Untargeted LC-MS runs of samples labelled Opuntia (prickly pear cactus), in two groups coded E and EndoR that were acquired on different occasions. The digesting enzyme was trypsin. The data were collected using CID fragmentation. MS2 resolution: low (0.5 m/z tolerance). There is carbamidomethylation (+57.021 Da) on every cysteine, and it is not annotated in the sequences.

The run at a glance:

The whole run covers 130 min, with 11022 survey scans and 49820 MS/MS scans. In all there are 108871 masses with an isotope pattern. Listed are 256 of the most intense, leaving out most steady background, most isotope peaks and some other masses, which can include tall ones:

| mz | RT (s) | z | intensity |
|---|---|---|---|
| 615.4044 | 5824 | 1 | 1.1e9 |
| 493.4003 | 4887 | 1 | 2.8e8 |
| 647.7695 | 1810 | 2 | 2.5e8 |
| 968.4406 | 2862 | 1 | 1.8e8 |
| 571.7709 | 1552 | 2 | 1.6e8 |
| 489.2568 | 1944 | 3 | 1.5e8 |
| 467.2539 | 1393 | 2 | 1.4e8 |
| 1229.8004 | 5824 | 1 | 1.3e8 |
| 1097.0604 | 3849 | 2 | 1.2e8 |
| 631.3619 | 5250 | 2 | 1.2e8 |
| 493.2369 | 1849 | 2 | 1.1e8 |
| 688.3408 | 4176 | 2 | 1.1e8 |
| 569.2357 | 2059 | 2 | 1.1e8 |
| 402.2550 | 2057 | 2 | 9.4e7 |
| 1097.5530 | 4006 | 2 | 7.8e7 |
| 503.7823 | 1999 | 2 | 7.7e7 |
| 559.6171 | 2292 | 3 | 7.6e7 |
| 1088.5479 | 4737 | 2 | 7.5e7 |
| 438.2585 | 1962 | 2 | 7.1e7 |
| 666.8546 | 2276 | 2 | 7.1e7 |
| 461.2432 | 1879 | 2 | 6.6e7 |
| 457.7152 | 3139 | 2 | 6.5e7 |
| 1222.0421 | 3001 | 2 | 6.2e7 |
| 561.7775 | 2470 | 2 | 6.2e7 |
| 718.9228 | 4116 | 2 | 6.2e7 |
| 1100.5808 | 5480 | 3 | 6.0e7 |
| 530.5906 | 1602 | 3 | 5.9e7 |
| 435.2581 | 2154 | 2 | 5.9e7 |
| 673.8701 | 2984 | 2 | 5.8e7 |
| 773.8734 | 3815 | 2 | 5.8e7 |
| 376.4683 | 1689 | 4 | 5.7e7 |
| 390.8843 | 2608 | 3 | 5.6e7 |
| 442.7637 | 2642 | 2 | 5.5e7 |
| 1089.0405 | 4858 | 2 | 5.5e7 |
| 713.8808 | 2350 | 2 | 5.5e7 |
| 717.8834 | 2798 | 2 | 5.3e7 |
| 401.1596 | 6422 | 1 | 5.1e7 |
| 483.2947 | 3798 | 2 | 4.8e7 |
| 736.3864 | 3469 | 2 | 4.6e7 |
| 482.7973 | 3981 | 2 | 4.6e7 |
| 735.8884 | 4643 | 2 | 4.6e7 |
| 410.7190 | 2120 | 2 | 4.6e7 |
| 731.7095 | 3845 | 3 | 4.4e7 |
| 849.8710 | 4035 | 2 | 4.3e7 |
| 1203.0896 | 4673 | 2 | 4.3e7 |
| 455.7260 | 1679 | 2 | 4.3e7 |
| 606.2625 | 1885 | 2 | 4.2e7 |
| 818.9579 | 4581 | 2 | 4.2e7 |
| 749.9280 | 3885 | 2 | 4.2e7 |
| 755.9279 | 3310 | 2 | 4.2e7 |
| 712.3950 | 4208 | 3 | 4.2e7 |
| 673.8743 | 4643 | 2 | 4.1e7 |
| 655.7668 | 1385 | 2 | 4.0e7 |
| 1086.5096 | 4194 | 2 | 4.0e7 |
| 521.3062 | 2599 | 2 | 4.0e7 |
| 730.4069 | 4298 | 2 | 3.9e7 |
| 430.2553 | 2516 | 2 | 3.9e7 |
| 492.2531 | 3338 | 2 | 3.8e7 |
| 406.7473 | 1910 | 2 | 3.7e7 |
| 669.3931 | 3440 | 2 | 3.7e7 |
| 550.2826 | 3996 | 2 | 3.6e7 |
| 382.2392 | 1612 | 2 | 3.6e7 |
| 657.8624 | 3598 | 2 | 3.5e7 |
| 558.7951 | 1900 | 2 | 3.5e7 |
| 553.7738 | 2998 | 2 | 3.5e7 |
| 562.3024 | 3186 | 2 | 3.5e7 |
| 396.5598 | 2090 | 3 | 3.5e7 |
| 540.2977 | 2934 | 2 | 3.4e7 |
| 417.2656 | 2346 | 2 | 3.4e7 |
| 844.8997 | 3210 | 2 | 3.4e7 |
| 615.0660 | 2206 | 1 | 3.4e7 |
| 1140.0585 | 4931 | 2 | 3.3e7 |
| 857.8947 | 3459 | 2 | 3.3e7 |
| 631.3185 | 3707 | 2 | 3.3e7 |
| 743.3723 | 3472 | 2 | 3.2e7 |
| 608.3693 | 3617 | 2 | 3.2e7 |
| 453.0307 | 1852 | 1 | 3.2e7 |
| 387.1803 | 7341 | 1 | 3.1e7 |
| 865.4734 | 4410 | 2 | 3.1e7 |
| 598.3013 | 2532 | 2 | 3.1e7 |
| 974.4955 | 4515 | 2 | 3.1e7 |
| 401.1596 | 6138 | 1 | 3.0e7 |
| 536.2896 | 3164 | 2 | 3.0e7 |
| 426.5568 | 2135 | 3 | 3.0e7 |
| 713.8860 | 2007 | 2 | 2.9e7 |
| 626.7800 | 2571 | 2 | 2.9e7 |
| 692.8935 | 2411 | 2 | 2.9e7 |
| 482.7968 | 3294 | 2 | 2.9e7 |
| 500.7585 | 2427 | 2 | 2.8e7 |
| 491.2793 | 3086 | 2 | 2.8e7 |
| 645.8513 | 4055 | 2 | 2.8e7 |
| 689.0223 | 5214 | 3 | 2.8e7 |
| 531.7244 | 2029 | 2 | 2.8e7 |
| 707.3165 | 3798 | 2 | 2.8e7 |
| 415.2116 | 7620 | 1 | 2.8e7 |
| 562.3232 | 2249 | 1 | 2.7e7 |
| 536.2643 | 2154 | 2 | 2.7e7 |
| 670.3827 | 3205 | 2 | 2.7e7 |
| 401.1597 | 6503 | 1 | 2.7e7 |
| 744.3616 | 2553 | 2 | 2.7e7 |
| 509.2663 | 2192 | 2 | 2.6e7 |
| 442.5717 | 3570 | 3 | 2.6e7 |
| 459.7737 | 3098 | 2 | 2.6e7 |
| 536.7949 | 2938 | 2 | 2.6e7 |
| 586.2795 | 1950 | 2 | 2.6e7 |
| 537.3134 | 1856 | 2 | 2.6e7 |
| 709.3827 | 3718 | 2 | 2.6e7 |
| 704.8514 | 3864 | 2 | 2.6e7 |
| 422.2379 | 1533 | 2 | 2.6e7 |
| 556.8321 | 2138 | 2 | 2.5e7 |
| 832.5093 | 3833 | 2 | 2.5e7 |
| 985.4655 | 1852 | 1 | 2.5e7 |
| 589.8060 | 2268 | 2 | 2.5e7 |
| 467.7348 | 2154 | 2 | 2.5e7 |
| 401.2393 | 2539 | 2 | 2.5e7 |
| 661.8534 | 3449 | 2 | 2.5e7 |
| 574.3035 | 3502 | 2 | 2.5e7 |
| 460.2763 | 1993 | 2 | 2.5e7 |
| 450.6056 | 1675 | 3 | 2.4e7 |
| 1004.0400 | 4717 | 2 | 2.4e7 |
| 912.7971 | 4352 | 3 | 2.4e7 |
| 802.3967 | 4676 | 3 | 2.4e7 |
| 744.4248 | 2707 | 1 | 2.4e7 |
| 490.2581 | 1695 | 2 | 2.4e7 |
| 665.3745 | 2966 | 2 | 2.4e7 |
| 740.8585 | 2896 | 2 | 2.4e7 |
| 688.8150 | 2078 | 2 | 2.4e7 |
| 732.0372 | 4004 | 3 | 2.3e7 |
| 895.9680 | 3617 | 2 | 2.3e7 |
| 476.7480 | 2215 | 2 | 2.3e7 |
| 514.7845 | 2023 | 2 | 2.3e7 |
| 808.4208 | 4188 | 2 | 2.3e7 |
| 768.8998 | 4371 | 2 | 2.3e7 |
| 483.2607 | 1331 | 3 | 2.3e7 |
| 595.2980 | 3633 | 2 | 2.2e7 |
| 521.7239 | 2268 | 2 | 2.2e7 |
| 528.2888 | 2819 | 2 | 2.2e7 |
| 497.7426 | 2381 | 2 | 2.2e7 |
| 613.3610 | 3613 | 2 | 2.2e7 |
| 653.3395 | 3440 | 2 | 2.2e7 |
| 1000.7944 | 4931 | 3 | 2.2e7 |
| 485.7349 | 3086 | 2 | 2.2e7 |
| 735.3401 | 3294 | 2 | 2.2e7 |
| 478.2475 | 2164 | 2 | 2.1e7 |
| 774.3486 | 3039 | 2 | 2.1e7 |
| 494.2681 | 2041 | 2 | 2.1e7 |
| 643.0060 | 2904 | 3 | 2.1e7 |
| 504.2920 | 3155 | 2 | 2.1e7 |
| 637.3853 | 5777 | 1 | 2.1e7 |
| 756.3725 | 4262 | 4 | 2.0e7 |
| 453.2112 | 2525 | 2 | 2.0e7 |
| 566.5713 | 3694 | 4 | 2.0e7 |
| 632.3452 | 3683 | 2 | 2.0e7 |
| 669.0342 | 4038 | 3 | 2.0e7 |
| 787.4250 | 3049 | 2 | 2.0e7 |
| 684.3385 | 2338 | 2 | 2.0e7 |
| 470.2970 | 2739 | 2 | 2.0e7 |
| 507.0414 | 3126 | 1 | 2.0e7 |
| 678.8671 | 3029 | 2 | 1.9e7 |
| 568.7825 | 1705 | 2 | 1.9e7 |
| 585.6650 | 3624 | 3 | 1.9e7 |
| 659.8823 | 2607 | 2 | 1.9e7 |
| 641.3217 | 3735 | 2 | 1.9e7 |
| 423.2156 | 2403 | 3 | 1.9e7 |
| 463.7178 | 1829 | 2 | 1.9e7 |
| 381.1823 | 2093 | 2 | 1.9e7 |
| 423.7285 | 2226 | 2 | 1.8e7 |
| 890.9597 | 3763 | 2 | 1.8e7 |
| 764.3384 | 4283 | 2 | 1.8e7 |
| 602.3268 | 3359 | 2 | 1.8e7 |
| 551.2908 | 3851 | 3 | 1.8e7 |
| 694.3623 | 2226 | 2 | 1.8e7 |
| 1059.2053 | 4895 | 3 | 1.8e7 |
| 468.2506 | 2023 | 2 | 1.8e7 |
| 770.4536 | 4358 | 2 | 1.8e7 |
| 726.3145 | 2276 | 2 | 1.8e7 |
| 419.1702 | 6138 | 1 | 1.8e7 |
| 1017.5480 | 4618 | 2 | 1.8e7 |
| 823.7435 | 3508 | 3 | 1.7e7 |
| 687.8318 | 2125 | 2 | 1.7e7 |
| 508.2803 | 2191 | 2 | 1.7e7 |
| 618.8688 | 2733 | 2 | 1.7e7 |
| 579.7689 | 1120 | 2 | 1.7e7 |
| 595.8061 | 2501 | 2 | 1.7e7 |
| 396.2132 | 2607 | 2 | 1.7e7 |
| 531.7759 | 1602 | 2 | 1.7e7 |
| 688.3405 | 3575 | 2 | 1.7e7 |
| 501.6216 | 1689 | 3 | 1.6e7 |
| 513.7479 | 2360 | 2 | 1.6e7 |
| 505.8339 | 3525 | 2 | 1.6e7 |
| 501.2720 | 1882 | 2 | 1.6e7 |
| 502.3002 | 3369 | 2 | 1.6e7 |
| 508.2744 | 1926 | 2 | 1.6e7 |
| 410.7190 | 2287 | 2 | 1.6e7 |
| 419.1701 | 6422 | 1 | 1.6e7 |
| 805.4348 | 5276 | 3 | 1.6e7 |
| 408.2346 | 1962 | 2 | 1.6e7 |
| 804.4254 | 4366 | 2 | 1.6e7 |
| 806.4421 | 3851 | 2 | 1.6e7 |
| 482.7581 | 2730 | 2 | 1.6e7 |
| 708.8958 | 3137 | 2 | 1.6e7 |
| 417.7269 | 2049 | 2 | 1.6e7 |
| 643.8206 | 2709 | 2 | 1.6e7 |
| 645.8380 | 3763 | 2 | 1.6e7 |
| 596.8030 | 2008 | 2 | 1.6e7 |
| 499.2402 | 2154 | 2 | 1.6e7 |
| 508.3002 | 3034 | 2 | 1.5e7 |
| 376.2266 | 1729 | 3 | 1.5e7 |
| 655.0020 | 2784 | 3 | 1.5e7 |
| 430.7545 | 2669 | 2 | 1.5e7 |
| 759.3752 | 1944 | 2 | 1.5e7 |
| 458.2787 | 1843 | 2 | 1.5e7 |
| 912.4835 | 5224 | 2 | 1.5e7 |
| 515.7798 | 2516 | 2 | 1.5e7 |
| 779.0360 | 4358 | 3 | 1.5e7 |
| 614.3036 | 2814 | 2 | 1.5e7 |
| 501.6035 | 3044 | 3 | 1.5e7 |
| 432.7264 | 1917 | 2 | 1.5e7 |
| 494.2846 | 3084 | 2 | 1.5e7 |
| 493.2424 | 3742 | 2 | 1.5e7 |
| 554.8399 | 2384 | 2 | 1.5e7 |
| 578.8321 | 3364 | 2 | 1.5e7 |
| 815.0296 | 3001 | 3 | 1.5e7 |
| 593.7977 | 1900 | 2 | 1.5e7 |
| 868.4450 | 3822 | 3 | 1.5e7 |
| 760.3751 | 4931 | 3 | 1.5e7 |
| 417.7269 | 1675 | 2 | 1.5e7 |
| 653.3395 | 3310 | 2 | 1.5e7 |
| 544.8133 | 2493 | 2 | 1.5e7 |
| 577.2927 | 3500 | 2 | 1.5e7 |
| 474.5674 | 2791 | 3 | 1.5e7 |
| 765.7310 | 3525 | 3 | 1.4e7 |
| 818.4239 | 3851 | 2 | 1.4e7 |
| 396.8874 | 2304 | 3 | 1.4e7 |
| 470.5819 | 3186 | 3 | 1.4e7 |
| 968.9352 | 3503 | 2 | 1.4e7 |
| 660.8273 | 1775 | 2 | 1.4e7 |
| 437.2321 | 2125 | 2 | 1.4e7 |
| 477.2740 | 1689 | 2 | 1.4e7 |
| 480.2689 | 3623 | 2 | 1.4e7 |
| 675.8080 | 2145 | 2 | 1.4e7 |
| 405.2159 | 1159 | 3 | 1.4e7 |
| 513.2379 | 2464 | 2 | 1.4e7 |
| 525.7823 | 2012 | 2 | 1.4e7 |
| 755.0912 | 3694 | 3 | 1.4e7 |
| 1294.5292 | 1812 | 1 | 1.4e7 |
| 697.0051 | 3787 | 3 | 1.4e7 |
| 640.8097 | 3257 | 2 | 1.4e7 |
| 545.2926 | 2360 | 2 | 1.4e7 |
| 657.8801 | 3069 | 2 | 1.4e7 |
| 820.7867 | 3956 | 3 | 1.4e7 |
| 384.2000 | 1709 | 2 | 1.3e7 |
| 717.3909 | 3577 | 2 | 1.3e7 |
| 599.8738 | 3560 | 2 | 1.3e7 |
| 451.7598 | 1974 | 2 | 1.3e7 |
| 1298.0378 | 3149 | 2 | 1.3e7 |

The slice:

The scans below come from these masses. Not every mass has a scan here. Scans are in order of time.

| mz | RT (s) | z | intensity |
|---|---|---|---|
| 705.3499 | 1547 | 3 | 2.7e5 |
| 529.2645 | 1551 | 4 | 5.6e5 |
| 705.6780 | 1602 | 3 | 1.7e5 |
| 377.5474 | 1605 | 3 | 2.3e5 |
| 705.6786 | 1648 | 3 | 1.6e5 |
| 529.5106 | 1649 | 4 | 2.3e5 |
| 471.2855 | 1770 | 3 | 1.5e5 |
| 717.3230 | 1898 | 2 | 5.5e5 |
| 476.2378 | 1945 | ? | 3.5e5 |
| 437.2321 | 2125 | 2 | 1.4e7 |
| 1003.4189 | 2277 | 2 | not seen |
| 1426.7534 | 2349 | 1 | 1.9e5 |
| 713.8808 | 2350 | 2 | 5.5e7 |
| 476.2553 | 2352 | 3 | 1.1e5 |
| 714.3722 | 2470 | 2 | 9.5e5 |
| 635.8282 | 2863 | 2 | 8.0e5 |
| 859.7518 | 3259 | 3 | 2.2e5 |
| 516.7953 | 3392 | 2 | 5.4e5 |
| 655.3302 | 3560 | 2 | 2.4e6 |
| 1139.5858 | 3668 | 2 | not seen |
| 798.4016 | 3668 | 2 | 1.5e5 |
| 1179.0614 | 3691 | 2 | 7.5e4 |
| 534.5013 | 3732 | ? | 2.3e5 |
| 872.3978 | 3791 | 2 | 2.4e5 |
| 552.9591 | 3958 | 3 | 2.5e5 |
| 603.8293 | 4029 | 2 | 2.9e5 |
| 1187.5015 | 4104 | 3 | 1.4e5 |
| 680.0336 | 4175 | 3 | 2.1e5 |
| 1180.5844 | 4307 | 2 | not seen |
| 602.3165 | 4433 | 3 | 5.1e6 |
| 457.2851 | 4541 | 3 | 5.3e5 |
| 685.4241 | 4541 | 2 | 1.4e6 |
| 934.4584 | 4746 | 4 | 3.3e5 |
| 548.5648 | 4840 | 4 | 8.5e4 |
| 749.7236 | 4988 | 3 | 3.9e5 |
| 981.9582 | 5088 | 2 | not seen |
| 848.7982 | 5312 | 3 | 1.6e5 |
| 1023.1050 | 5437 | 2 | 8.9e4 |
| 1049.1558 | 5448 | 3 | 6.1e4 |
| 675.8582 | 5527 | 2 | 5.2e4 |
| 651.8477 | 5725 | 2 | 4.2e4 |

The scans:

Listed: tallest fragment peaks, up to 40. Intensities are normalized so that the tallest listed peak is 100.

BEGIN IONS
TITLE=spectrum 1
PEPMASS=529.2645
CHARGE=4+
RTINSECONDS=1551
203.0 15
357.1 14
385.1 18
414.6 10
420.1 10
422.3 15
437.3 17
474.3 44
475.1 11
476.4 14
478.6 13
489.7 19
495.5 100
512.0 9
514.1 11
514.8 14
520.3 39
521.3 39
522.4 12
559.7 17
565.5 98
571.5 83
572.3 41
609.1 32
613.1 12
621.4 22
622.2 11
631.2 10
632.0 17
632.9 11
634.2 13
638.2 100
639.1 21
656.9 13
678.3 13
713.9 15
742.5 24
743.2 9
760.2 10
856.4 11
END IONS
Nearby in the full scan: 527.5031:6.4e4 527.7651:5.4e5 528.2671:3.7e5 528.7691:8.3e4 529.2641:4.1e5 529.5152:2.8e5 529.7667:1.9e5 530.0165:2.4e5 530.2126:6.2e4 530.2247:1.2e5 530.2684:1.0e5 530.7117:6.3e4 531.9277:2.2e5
Fragment ions:
b2: 203.0
b4-18: 385.1
y13^3+: 476.4
y14^3+: 495.5
y9^2+: 514.8
y16^3+ or y10^2+: 571.5
y17^3+: 609.1
y11^2+: 621.4
b6: 631.2
y18^3+: 638.2
y13^2+: 713.9
y14^2+: 742.5
y16^2+ or b9-17: 856.4
Possible peptides: {"SDSLEVGNAVNPKPSDNDKK": 0.90}

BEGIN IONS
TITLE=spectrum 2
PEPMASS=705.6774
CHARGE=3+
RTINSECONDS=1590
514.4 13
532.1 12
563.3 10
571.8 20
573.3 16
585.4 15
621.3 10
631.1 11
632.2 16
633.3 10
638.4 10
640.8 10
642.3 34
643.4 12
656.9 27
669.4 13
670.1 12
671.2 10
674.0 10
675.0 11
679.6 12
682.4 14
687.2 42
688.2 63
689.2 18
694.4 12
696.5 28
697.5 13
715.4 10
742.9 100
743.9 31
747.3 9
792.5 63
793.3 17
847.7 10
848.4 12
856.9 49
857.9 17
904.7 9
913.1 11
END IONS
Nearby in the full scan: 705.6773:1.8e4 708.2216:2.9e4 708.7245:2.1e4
Fragment ions:
b5: 532.1
y10^2+ or y16^3+: 571.8
y11^2+: 621.3
y12^2+ or b13^2+: 656.9
b7: 688.2
b7 13C: 689.2
y14^2+: 742.9
y15^2+: 792.5
y16^2+: 856.9
Possible peptides: {"SDSLEVGN[Deamidated]AVNPKPSDNDKK": 0.80, "anything else": 0.20}

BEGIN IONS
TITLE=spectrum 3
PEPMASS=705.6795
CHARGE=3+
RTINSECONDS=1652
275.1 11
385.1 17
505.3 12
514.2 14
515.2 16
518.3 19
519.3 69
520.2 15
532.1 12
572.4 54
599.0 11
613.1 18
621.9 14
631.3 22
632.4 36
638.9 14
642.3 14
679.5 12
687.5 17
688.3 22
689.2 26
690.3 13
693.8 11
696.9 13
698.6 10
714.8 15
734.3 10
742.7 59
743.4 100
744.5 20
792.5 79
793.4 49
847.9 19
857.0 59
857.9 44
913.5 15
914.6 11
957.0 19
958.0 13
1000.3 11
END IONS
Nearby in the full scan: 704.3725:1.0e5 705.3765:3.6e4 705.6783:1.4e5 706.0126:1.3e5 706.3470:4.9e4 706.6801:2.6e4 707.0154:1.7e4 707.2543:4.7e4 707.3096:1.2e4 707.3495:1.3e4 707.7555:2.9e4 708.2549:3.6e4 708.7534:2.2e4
Compared with scan 1, the neutral mass is about 0.99 Da heavier. Shared peaks include that scan's b6, y11^2+ and y14^2+.
Fragment ions:
y2: 275.1
b4-18: 385.1
y4: 505.3
b5-18: 514.2
y9^2+ or b5-17: 515.2
b5: 532.1
y10^2+: 572.4
y11^2+: 621.9
b6: 631.3
b7: 688.3
y13^2+: 714.8
y14^2+: 742.7
y15^2+: 792.5
y16^2+: 857.0
y17^2+: 913.5
y18^2+: 957.0
Possible peptides: {"SDSLEVGNAVNPKPSDN[Deamidated]DKK": 0.90}

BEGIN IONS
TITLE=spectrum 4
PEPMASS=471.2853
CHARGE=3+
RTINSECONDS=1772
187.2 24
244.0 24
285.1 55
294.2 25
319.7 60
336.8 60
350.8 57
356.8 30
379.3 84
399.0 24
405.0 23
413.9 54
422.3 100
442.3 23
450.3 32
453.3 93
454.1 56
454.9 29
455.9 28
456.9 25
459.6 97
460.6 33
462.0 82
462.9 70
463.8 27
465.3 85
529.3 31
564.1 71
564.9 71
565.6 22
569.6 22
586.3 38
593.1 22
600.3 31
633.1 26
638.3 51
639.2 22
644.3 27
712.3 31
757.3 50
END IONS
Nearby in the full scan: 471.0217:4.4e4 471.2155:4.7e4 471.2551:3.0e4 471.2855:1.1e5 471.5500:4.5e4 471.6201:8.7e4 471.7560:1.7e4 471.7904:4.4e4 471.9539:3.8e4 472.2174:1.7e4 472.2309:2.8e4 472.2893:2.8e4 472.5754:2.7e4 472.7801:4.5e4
Fragment ions:
y4^2+: 244.0
y2-18 or b6^2+: 285.1
y7^2+: 350.8
b8^2+: 356.8
y8^2+: 379.3
b10^2+: 413.9
precursor-18^3+: 465.3
y5: 586.3
b8: 712.3
y8: 757.3
Possible peptides: {"ALIAAKSGGGVLAQR": 0.40, "VKWSVILEPGKR": 0.20, "anything else": 0.40}
The fragments do not clearly separate these candidates.

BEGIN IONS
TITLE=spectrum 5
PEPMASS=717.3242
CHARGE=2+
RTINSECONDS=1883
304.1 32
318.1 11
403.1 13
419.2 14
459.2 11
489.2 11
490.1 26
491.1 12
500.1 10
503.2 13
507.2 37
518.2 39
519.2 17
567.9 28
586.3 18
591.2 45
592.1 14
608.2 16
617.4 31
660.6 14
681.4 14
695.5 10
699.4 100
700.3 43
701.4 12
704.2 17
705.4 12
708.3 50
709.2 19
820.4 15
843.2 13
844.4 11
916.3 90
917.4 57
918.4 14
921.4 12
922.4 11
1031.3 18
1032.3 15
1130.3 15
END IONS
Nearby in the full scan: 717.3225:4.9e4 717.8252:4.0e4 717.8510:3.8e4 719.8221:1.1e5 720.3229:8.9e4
Fragment ions:
y2: 304.1
b4: 403.1
y3: 419.2
y8^2+: 459.2
y4: 490.1
b5-18: 500.1
b5: 518.2
b5 13C: 519.2
y5: 591.2
y5 13C: 592.1
y11^2+: 617.4
y12^2+: 660.6
y6: 704.2
precursor-18^2+: 708.3
b8: 843.2
y8: 916.3
y8 13C: 917.4
y9: 1031.3
y9 13C: 1032.3
b11: 1130.3
Possible peptides: {"LSSDDPDLTADER": 0.99}

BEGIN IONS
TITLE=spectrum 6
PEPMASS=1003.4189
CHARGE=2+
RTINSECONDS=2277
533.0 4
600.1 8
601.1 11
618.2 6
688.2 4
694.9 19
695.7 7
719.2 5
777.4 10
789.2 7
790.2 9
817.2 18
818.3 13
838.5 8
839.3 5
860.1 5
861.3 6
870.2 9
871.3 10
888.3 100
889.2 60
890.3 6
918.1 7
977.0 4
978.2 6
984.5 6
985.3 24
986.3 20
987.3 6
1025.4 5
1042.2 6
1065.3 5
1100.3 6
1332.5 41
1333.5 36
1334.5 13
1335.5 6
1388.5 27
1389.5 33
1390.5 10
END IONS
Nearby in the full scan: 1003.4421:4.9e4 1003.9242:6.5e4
Fragment ions:
y5: 533.0
b6-18: 600.1
b6-17: 601.1
b6: 618.2
y14^2+: 694.9
y7: 719.2
y8: 790.2
y9: 861.3
y10: 918.1
y11: 1065.3
y14: 1388.5
Possible peptides: {"SNTEGEPPEFGAAADGDADR": 0.90}

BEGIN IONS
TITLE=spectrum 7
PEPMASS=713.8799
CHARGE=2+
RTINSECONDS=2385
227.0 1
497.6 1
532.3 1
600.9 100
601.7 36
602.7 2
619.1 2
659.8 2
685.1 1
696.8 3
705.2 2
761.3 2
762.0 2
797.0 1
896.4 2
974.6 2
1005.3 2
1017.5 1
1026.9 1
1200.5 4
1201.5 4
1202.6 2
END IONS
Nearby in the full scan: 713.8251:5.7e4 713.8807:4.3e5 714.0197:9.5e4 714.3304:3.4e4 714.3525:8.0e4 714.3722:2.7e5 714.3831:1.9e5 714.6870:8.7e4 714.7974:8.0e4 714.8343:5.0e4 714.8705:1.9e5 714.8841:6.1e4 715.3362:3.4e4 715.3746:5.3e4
Fragment ions:
y10^2+: 600.9
b8: 896.4
y10: 1200.5
y10 13C: 1201.5
Possible peptides: {"IIPVDETQNEIR": 0.90}

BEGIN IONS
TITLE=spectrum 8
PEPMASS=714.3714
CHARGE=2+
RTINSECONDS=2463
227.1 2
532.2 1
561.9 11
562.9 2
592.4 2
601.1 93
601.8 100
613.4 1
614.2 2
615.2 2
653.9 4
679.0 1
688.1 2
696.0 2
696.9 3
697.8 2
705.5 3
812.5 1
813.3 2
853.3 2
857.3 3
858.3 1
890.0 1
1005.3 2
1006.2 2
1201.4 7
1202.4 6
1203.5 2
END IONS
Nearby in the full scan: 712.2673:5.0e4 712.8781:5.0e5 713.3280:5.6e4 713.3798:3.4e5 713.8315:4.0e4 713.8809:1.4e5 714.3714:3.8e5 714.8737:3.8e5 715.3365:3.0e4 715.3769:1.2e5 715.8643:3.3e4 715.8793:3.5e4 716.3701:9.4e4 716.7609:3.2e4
Fragment ions:
y4: 532.2
y10-18^2+: 592.4
y10^2+: 601.1
precursor-18^2+: 705.5
y10: 1201.4
y10 13C: 1202.4
Possible peptides: {"IIPVDETQN[Deamidated]EIR": 0.35, "anything else": 0.65}

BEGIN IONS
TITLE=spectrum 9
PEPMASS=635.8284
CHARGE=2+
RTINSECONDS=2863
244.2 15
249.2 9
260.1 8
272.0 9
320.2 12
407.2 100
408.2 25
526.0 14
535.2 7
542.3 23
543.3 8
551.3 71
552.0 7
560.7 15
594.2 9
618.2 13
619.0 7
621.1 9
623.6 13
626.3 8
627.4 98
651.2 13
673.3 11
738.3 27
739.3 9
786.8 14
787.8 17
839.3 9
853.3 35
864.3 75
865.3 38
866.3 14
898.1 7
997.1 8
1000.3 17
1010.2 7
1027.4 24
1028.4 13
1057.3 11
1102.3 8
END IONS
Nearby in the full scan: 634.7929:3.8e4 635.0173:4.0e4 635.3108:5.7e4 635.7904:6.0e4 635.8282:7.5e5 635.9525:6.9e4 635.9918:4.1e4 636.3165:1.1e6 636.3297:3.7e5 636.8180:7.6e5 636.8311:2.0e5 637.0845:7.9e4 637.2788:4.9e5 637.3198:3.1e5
Fragment ions:
y2: 244.2
b3: 320.2
y3: 407.2
y3 13C: 408.2
y9^2+: 526.0
b8: 864.3
b8 13C: 865.3
b9: 1027.4
b9 13C: 1028.4
Possible peptides: {"GYVLTCVAYPK": 0.90}

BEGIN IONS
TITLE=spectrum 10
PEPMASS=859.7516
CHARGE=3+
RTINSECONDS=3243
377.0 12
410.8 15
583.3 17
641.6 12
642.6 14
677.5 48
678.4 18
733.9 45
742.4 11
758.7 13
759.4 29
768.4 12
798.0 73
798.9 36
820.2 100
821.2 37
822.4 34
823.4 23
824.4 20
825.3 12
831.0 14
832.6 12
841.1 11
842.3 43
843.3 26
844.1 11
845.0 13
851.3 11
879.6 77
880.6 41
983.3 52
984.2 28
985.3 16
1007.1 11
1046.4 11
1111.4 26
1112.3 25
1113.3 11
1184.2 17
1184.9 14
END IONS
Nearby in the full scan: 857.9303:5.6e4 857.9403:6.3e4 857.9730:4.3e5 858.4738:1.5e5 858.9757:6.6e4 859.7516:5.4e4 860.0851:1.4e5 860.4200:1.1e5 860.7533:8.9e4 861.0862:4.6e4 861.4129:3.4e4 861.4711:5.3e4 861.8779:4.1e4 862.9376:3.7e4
Fragment ions:
y6^2+: 410.8
b11^2+: 641.6
b12^2+: 677.5
b13^2+: 733.9
b14^2+: 798.0
y6: 820.2
y6 13C: 821.2
b15^2+: 879.6
y7: 983.3
y7 13C: 984.2
y16^2+: 1007.1
y8: 1111.4
y19^2+: 1184.2
Possible peptides: {"LPPTRPSCPLYAIQYPCEVCR": 0.90}

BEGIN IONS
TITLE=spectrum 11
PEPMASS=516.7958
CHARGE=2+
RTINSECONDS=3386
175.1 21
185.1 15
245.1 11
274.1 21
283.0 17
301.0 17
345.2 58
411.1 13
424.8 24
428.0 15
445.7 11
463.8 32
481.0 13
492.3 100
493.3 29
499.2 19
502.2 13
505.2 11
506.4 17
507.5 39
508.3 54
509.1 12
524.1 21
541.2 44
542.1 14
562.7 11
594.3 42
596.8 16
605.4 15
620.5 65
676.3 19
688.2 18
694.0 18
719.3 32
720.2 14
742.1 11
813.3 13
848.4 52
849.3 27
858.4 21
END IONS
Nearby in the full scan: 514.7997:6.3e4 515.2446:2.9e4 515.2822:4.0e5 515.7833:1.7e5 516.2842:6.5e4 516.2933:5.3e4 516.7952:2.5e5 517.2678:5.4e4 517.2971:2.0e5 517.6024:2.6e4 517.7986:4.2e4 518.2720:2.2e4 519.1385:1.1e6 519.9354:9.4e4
Fragment ions:
y1: 175.1
b2: 185.1
y2: 274.1
y3: 345.2
b4-17: 411.1
y7^2+: 424.8
b4: 428.0
y4: 492.3
y4 13C: 493.3
precursor-18^2+: 507.5
b5-17: 524.1
b5: 541.2
b5 13C: 542.1
y5: 605.4
b6: 688.2
y6: 719.3
y6 13C: 720.2
y7: 848.4
y7 13C: 849.3
b8: 858.4
Possible peptides: {"ALENLFAVR": 0.99}

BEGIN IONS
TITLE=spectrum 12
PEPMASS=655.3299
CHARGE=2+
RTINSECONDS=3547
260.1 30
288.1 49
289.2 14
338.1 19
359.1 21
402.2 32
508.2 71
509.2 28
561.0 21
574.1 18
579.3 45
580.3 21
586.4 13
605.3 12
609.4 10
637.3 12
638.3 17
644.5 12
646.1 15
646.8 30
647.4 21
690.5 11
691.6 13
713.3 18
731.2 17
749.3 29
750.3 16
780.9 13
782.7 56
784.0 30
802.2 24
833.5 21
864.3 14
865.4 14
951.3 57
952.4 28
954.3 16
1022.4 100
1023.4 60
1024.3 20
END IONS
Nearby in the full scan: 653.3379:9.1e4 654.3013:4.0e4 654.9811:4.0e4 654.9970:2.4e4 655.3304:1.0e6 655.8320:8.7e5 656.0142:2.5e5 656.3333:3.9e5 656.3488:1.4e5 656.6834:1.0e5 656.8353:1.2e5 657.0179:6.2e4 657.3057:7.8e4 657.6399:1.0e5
Fragment ions:
a2: 260.1
b2: 288.1
y2: 338.1
b3: 359.1
y4: 508.2
y4 13C: 509.2
b5: 561.0
y5: 579.3
y5 13C: 580.3
precursor-18^2+: 646.1
b7-18: 713.3
b7: 731.2
y7: 749.3
y7 13C: 750.3
b8: 802.2
y8: 864.3
y9: 951.3
y9 13C: 952.4
b10-18: 954.3
y10: 1022.4
y10 13C: 1023.4
Possible peptides: {"TWASDGLAGLYR": 0.75, "TWASDGIAGLYR": 0.20}
These differ only by I and L, which have the same mass.

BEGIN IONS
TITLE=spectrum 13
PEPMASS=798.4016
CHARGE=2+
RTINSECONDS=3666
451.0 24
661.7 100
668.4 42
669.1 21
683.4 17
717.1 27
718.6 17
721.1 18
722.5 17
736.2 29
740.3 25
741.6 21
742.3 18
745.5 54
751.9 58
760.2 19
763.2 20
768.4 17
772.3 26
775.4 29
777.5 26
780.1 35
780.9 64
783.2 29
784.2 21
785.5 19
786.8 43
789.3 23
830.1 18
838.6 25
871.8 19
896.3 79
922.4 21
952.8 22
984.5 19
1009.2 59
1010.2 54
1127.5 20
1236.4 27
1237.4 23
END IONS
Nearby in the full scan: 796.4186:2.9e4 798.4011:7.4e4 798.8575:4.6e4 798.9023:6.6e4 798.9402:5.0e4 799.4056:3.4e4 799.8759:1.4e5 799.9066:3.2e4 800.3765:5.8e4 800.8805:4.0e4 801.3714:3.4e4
Fragment ions:
y12^2+: 668.4
y6: 736.2
precursor-18^2+: 789.3
y7: 922.4
y8: 1009.2
y11: 1236.4
y11 13C: 1237.4
Possible peptides: {"LFVGGISWETTEEK": 0.85, "anything else": 0.15}

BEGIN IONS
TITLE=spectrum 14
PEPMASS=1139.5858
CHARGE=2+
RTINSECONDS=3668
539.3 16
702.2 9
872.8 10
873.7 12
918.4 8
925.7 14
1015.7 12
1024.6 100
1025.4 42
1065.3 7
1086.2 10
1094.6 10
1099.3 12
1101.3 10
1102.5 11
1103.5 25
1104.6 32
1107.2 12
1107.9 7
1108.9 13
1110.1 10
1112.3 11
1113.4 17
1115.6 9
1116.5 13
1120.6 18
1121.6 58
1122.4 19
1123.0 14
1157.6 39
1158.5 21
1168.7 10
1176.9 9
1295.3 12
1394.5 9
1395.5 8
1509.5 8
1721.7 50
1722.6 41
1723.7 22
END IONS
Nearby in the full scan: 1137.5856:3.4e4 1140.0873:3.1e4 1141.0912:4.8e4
Fragment ions:
y5: 539.3
y6: 702.2
y8: 918.4
y16^2+: 925.7
y18^2+: 1024.6
y9: 1065.3
b10-18: 1094.6
b10: 1112.3
y11: 1295.3
y12: 1394.5
y12 13C: 1395.5
y15: 1721.7
y15 13C: 1722.6
Possible peptides: {"MVPTKPMVVETFSEYPPLGR": 0.99}

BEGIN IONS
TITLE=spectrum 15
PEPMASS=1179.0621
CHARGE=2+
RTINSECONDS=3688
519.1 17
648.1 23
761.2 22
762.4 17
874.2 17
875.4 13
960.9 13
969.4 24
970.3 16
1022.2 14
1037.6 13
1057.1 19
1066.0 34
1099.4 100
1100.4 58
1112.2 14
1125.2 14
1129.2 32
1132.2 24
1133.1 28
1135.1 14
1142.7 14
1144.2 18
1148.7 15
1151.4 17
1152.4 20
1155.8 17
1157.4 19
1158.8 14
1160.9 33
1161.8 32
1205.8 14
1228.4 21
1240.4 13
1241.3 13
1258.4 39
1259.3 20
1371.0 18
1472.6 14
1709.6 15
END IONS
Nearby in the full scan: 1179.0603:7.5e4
Fragment ions:
y4: 519.1
y5: 648.1
y6: 761.2
y7: 874.2
y18^2+: 1066.0
y9: 1099.4
y9 13C: 1100.4
b10-17: 1112.2
b10: 1129.2
y10: 1228.4
b11-18: 1240.4
b11: 1258.4
b11 13C: 1259.3
y12: 1472.6
b15: 1709.6
Possible peptides: {"LISQAQDEDEEPQLLEGEWK": 0.90}

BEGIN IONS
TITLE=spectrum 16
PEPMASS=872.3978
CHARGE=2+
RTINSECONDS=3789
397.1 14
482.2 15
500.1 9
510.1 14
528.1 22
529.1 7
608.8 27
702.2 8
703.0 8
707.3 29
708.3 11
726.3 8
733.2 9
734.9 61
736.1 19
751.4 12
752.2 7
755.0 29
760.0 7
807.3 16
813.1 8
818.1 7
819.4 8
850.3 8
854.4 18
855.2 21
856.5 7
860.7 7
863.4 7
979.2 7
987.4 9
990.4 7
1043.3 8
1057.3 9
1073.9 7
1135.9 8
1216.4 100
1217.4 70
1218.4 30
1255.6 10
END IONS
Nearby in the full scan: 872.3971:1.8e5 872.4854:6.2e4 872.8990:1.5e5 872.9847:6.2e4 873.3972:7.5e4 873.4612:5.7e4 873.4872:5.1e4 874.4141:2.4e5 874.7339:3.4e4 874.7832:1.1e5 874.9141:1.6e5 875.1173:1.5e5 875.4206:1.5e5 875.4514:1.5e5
Fragment ions:
b4-18: 397.1
a5: 500.1
b5-18: 510.1
b5: 528.1
b5 13C: 529.1
y10^2+: 608.8
y5: 703.0
a7: 726.3
y13^2+: 751.4
y6: 818.1
b8: 855.2
precursor-18^2+: 863.4
y8: 990.4
y10: 1216.4
y10 13C: 1217.4
Possible peptides: {"EIN[Deamidated]GIPETADMFYSR": 0.80, "anything else": 0.20}

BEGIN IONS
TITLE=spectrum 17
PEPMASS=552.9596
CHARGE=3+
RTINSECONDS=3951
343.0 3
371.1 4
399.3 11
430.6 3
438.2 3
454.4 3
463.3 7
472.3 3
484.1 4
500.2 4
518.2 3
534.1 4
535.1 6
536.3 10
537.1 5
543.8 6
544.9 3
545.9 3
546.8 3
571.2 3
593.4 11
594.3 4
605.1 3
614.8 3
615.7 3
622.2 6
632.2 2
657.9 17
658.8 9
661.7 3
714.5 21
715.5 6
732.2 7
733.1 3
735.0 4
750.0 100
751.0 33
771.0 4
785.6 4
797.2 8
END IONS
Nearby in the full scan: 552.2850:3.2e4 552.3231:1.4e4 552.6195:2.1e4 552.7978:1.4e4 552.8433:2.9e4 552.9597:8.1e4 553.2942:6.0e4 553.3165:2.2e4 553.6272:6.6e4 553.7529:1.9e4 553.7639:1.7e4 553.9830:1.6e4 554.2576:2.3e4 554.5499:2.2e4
Fragment ions:
y7^2+: 399.3
y4: 438.2
y8^2+: 463.3
b5: 472.3
y5-17: 536.3
y5-17 13C: 537.1
y10^2+: 593.4
y11^2+: 657.9
y12^2+: 714.5
y13^2+: 750.0
y14^2+: 785.6
y7: 797.2
Possible peptides: {"SAALEIFKPFDGSFK": 0.99}

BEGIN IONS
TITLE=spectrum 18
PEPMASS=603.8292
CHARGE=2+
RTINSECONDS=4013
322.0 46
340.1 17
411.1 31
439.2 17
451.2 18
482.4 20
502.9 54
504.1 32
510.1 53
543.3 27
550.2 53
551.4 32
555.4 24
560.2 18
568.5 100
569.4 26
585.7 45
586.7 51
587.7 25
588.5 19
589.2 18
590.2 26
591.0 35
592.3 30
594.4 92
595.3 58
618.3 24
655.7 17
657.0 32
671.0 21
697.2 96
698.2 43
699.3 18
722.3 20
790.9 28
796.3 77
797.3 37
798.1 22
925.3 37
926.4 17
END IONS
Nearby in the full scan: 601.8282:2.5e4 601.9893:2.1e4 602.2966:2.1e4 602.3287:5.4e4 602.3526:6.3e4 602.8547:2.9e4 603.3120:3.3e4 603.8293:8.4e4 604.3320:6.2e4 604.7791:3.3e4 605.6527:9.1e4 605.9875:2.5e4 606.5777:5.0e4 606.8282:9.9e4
Fragment ions:
y2: 322.0
b4: 411.1
y3: 451.2
b5: 510.1
y4: 550.2
precursor-18^2+: 594.4
y5: 697.2
y5 13C: 698.2
y6: 796.3
y6 13C: 797.3
y7: 925.3
y7 13C: 926.4
Possible peptides: {"APLEVFVEFR": 0.99}

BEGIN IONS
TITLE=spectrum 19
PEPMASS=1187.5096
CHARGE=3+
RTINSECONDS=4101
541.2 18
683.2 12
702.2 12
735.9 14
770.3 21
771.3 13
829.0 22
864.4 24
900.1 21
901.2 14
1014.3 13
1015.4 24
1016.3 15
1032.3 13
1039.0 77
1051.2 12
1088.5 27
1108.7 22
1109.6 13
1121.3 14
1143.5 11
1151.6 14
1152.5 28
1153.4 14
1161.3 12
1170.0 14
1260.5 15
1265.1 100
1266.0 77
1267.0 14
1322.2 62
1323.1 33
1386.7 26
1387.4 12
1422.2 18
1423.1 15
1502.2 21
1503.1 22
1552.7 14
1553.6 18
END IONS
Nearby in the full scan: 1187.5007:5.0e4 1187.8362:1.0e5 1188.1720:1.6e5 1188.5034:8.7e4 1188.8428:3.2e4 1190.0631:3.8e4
Fragment ions:
y5: 541.2
y7: 683.2
y14^2+: 735.9
y8: 770.3
y8 13C: 771.3
y15^2+: 829.0
y16^2+: 864.4
y17^2+: 900.1
b9-18: 1014.3
y19^2+ or b9-17: 1015.4
b9: 1032.3
y21^2+: 1108.7
y31^3+: 1121.3
y22^2+: 1152.5
y24^2+: 1265.1
y25^2+: 1322.2
y26^2+: 1386.7
y27^2+: 1422.2
y28^2+: 1502.2
y29^2+: 1552.7
Possible peptides: {"QAQETCAENPESGECAAAWDEVEEVSAAASHAR": 0.90}

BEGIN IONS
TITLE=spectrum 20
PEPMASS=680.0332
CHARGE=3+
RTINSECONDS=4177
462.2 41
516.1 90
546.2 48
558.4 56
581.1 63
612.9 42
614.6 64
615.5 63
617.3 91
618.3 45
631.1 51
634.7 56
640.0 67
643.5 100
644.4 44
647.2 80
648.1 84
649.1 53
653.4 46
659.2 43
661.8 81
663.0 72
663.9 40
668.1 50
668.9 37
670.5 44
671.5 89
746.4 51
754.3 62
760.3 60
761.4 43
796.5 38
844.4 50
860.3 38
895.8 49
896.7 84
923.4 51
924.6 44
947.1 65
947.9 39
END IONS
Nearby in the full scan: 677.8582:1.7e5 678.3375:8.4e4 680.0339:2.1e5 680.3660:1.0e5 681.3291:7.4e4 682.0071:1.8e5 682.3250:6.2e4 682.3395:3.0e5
Fragment ions:
y5: 546.2
b10^2+: 558.4
b11^2+: 640.0
y6: 647.2
y12^2+: 653.4
y7: 760.3
b15^2+: 860.3
b16^2+: 895.8
y8: 923.4
Possible peptides: {"LFQENTPSVVYITNLATK": 0.90}

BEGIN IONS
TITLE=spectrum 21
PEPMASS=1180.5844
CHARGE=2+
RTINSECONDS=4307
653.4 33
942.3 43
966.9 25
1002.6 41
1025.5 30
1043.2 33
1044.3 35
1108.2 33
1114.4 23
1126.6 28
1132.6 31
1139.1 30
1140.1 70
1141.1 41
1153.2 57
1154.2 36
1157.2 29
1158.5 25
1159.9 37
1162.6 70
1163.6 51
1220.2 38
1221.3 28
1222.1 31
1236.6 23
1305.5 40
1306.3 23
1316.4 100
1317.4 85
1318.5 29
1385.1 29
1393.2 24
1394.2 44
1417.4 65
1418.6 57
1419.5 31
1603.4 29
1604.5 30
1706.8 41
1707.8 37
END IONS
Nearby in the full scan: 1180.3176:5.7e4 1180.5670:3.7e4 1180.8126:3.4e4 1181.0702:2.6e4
Fragment ions:
b8: 942.3
b9-18: 1025.5
b9: 1043.2
y19-18^2+: 1114.4
y11: 1316.4
y11 13C: 1317.4
y12: 1417.4
y12 13C: 1418.6
y13: 1603.4
y13 13C: 1604.5
Possible peptides: {"IMAVEVLWTPQNENDTLTER selected as M+1": 0.55, "anything else": 0.45}

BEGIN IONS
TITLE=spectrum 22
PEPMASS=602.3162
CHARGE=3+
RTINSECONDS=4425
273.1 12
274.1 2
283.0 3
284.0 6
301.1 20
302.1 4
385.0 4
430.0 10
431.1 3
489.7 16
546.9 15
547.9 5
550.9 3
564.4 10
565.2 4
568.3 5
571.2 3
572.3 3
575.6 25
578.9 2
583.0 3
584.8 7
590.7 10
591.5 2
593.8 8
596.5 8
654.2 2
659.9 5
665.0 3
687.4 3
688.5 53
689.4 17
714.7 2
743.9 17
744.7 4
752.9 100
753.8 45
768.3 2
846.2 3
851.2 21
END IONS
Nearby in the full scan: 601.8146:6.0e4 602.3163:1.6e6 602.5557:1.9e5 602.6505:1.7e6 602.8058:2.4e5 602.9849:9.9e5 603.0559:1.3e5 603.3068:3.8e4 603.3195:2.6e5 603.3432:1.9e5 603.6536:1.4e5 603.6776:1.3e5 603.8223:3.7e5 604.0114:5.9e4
Fragment ions:
a2: 273.1
b2: 301.1
b3: 430.0
b3 13C: 431.1
y8^2+: 489.7
y9^2+: 546.9
y14^3+: 564.4
y11^2+: 659.9
y12^2+: 688.5
y13-18^2+: 743.9
y13^2+: 752.9
y6: 768.3
y14^2+: 846.2
Possible peptides: {"NWEGLLNPLHDDLLR": 0.99}

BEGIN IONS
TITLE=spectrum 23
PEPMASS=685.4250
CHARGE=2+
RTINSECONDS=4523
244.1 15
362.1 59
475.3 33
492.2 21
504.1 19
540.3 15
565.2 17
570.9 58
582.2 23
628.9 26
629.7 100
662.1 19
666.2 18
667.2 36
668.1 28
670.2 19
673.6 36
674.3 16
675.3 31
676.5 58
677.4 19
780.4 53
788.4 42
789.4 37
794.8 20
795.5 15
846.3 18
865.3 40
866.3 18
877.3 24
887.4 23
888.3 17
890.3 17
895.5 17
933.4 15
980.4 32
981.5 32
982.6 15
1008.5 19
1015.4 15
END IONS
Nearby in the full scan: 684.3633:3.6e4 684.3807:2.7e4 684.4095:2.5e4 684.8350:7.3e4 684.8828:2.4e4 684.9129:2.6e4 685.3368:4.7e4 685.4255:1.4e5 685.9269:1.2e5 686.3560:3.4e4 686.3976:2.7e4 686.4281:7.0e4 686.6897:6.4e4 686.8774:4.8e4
Fragment ions:
y3: 362.1
y4: 475.3
b6-17: 565.2
b6: 582.2
y12^2+: 628.9
y6: 675.3
precursor-18^2+: 676.5
y7: 788.4
y8: 887.4
b9: 895.5
b10: 1008.5
y9: 1015.4
Possible peptides: {"LGIAQVLTVISQK": 0.99}

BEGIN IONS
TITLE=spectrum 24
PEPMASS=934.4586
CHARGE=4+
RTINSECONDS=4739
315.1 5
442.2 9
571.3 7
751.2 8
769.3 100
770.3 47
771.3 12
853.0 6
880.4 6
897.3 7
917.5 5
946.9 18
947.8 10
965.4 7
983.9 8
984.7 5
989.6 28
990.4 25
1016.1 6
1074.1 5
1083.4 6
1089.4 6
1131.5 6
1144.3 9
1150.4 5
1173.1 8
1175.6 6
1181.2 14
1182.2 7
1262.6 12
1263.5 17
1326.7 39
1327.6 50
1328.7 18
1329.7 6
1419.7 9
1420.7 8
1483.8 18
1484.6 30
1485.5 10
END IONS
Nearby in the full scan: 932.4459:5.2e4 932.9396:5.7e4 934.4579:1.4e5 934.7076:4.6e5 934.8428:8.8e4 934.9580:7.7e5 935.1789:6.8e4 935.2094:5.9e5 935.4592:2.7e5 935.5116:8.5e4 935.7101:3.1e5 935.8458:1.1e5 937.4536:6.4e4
Fragment ions:
y5: 571.3
y7-18: 751.2
y7: 769.3
y7 13C: 770.3
y8-17: 880.4
y8: 897.3
b24^3+: 946.9
b16^2+: 965.4
y17^2+: 983.9
b25^3+: 989.6
y9: 1083.4
b10 or b21^2+: 1262.6
b23^2+: 1326.7
b24^2+: 1419.7
b25^2+: 1483.8
Possible peptides: {"TAIWFWMTPQPPKPSCHDVMIGAWQPTPADIR": 0.90}

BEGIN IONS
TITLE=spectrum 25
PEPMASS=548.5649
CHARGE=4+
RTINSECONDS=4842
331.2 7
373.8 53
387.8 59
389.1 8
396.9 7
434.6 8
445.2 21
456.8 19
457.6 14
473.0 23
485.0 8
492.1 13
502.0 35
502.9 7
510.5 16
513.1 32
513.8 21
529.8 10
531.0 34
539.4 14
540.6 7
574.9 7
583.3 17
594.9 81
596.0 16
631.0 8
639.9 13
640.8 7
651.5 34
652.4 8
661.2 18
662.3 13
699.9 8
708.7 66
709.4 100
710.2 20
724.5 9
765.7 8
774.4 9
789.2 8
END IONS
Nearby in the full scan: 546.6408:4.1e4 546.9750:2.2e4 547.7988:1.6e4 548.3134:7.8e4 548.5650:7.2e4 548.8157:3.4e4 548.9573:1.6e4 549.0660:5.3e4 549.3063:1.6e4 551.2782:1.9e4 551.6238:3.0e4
Fragment ions:
b5^2+: 331.2
b6^2+: 387.8
y10^3+: 396.9
b7^2+: 445.2
y8^2+: 456.8
b8^2+: 502.0
y9^2+: 513.1
b9^2+: 583.3
y10^2+: 594.9
b10-18^2+: 631.0
b10^2+: 639.9
y11^2+: 651.5
b5: 661.2
y12-18^2+: 699.9
y12^2+: 709.4
y13^2+: 765.7
b6: 774.4
Possible peptides: {"LRLDYLDLYLIHFPVATK selected as M+1": 0.75, "LRLDYLDLYLVHFPIATK selected as M+1": 0.15}
The fragments do not clearly separate these candidates.

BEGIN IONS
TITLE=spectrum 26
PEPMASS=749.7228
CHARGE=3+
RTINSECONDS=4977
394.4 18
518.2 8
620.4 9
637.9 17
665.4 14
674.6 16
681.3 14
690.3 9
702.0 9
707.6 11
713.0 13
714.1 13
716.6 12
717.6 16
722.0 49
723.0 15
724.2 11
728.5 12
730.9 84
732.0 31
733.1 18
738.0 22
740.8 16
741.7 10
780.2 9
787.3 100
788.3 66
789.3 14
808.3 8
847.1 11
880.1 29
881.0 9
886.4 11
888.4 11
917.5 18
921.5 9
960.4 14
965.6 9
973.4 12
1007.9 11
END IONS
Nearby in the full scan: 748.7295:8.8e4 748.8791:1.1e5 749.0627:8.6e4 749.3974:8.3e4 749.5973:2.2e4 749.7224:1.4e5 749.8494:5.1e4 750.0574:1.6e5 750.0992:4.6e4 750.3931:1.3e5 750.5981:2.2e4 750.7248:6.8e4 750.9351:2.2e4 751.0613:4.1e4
Fragment ions:
y11^2+ or b10^2+: 637.9
b11^2+: 681.3
y6: 690.3
b12-18^2+: 722.0
b12^2+: 730.9
y7: 787.3
y7 13C: 788.3
b7-18: 808.3
y8: 886.4
y9 or b8: 973.4
Possible peptides: {"LKENLDIFDWSVPDDLLSK": 0.90}

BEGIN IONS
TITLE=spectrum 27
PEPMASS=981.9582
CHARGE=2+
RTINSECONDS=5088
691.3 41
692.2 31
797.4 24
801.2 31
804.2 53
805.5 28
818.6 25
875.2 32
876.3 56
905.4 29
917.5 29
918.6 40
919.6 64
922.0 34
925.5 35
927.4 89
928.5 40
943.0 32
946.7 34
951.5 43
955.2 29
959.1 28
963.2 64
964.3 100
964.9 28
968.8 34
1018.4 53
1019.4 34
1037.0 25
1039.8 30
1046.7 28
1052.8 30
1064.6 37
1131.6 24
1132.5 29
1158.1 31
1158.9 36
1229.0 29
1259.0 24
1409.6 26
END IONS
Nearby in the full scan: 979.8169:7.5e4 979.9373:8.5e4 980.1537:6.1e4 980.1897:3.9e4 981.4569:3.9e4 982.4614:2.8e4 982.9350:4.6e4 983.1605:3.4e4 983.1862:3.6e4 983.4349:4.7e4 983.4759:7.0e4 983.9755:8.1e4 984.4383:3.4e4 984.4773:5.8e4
Fragment ions:
y5: 691.3
y6: 804.2
y14^2+: 818.6
y8: 1018.4
y8 13C: 1019.4
y9: 1131.6
Possible peptides: {"YYGGNEFIDVIENLCR selected as M+1": 0.65, "anything else": 0.35}

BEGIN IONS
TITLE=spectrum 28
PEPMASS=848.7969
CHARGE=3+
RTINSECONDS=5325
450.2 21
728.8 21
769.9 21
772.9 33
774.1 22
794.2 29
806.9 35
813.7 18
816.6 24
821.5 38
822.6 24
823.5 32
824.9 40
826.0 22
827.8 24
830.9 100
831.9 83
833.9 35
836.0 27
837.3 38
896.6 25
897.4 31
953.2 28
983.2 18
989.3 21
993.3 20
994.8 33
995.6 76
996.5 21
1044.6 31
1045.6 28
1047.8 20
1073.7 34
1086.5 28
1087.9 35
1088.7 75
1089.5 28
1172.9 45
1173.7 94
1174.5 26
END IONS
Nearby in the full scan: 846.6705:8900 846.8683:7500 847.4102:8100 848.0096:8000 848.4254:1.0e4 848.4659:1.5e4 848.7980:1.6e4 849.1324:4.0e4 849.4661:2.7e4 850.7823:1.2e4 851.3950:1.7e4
Fragment ions: none made
Possible peptides: unknown

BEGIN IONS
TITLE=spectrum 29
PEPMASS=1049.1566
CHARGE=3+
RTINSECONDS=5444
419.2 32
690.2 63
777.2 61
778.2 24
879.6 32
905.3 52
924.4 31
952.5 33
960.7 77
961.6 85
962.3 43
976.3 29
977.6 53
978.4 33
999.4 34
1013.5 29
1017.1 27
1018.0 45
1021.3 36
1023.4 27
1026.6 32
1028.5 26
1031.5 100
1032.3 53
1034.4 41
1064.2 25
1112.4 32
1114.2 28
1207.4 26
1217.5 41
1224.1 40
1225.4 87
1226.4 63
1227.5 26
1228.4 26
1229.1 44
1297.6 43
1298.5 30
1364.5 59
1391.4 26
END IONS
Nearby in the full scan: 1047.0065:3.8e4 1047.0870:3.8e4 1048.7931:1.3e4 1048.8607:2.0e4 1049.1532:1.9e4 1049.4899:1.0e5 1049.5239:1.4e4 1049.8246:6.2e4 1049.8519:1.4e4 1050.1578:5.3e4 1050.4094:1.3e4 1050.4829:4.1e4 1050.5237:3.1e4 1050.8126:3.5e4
Fragment ions:
y3: 419.2
y6: 690.2
y7: 777.2
y7 13C: 778.2
y8: 905.3
y18^2+: 960.7
y9: 976.3
y19^2+: 1017.1
b10: 1112.4
b11-18: 1207.4
b11: 1225.4
b11 13C: 1226.4
b23^2+: 1228.4
b26^2+: 1364.5
Possible peptides: {"QMVTTFGMSEIGPWSLMDASAQSGDVIMR": 0.90}

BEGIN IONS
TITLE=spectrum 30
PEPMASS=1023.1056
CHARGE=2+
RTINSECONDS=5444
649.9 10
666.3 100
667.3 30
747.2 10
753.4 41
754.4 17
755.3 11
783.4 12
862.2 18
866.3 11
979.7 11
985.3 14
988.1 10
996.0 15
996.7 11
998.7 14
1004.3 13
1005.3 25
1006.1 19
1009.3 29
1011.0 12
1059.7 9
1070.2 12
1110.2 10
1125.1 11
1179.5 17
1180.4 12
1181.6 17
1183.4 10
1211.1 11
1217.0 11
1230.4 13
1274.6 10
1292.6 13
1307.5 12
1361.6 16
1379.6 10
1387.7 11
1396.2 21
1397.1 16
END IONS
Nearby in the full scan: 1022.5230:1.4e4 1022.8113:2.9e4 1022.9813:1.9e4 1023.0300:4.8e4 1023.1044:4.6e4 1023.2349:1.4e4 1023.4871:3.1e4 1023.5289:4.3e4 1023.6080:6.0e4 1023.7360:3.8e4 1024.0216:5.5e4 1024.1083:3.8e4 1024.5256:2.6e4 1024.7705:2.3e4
Fragment ions:
y6: 666.3
y6 13C: 667.3
y7: 753.4
y7 13C: 754.4
b12: 1179.5
b12 13C: 1180.4
y11: 1181.6
b13-18: 1274.6
b13: 1292.6
b14-18: 1361.6
b14: 1379.6
Possible peptides: {"VPIAILGAELDSISPPALLR": 0.60, "anything else": 0.40}

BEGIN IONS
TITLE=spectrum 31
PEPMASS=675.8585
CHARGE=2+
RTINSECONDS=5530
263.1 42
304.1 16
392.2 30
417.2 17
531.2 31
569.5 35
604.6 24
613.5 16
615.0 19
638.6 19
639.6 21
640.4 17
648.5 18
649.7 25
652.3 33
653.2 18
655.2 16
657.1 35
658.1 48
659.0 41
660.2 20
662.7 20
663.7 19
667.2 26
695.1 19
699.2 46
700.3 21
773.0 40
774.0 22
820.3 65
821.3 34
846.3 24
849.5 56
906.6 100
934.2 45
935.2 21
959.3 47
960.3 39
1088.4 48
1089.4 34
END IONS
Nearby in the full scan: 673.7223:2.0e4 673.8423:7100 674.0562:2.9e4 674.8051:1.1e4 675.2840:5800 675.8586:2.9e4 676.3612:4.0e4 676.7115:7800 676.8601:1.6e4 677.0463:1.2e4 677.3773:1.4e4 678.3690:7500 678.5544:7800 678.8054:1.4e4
Fragment ions:
y2: 263.1
b3: 304.1
y3: 392.2
b4: 417.2
b5: 531.2
y5: 652.3
y5 13C: 653.2
b7: 699.2
b7 13C: 700.3
y7: 820.3
y7 13C: 821.3
b8: 846.3
y8: 934.2
y8 13C: 935.2
b9: 959.3
b10: 1088.4
b10 13C: 1089.4
Possible peptides: {"GVFINPAFIEPF": 0.99}

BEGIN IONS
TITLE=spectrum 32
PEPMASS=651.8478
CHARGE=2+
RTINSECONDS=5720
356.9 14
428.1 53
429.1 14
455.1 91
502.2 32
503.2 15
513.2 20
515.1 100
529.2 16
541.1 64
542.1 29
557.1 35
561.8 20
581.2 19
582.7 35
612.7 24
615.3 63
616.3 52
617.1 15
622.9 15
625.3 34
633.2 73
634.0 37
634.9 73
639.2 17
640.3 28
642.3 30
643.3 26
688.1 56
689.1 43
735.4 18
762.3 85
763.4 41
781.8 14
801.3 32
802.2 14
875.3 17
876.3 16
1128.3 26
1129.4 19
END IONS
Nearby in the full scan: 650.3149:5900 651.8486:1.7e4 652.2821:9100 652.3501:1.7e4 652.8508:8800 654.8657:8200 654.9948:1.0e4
Fragment ions:
b3: 356.9
b4: 428.1
b4 13C: 429.1
y4: 502.2
y4 13C: 503.2
a5: 513.2
b5: 541.1
b5 13C: 542.1
y5: 615.3
b6: 688.1
y6: 762.3
y6 13C: 763.4
b7: 801.3
b7 13C: 802.2
y7: 875.3
Possible peptides: {"[Gln->pyro-Glu]-QMNALFLDLVR": 0.99}

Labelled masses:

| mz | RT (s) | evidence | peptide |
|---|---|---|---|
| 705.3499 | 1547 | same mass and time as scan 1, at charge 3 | SDSLEVGNAVNPKPSDNDKK |
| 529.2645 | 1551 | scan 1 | SDSLEVGNAVNPKPSDNDKK |
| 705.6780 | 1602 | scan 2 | SDSLEVGN[Deamidated]AVNPKPSDNDKK (uncertain) |
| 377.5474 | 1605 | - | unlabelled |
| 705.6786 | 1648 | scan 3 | SDSLEVGNAVNPKPSDN[Deamidated]DKK |
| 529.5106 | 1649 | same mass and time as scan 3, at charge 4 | SDSLEVGNAVNPKPSDN[Deamidated]DKK |
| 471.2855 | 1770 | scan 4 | ALIAAKSGGGVLAQR (only a guess) |
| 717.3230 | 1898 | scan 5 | LSSDDPDLTADER |
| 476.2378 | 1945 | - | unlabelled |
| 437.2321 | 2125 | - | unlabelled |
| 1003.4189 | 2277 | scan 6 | SNTEGEPPEFGAAADGDADR |
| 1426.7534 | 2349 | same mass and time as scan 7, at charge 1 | IIPVDETQNEIR |
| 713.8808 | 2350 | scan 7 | IIPVDETQNEIR |
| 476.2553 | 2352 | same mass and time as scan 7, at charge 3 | IIPVDETQNEIR |
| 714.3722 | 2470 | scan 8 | IIPVDETQN[Deamidated]EIR (only a guess) |
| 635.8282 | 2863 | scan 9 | GYVLTCVAYPK |
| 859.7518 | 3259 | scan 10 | LPPTRPSCPLYAIQYPCEVCR |
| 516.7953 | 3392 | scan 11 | ALENLFAVR |
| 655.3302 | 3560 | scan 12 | TWASDGLAGLYR (I or L uncertain) |
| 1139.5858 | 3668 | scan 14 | MVPTKPMVVETFSEYPPLGR |
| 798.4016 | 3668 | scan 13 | LFVGGISWETTEEK |
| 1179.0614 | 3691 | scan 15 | LISQAQDEDEEPQLLEGEWK |
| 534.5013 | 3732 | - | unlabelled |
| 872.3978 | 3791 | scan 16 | EIN[Deamidated]GIPETADMFYSR (uncertain) |
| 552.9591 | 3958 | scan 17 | SAALEIFKPFDGSFK |
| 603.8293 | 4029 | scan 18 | APLEVFVEFR |
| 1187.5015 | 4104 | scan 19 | QAQETCAENPESGECAAAWDEVEEVSAAASHAR |
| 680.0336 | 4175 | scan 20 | LFQENTPSVVYITNLATK |
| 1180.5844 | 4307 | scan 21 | IMAVEVLWTPQNENDTLTER selected as M+1 (uncertain) |
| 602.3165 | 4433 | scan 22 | NWEGLLNPLHDDLLR |
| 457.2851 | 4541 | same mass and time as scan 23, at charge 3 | LGIAQVLTVISQK |
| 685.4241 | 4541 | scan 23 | LGIAQVLTVISQK |
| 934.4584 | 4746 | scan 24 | TAIWFWMTPQPPKPSCHDVMIGAWQPTPADIR |
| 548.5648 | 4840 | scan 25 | LRLDYLDLYLIHFPVATK selected as M+1 (uncertain) |
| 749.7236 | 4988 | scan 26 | LKENLDIFDWSVPDDLLSK |
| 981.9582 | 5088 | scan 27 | YYGGNEFIDVIENLCR selected as M+1 (uncertain) |
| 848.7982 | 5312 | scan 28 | unlabelled |
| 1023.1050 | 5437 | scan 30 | VPIAILGAELDSISPPALLR (uncertain) |
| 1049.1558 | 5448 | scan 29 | QMVTTFGMSEIGPWSLMDASAQSGDVIMR |
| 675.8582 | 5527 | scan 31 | GVFINPAFIEPF |
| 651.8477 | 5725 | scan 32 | [Gln->pyro-Glu]-QMNALFLDLVR |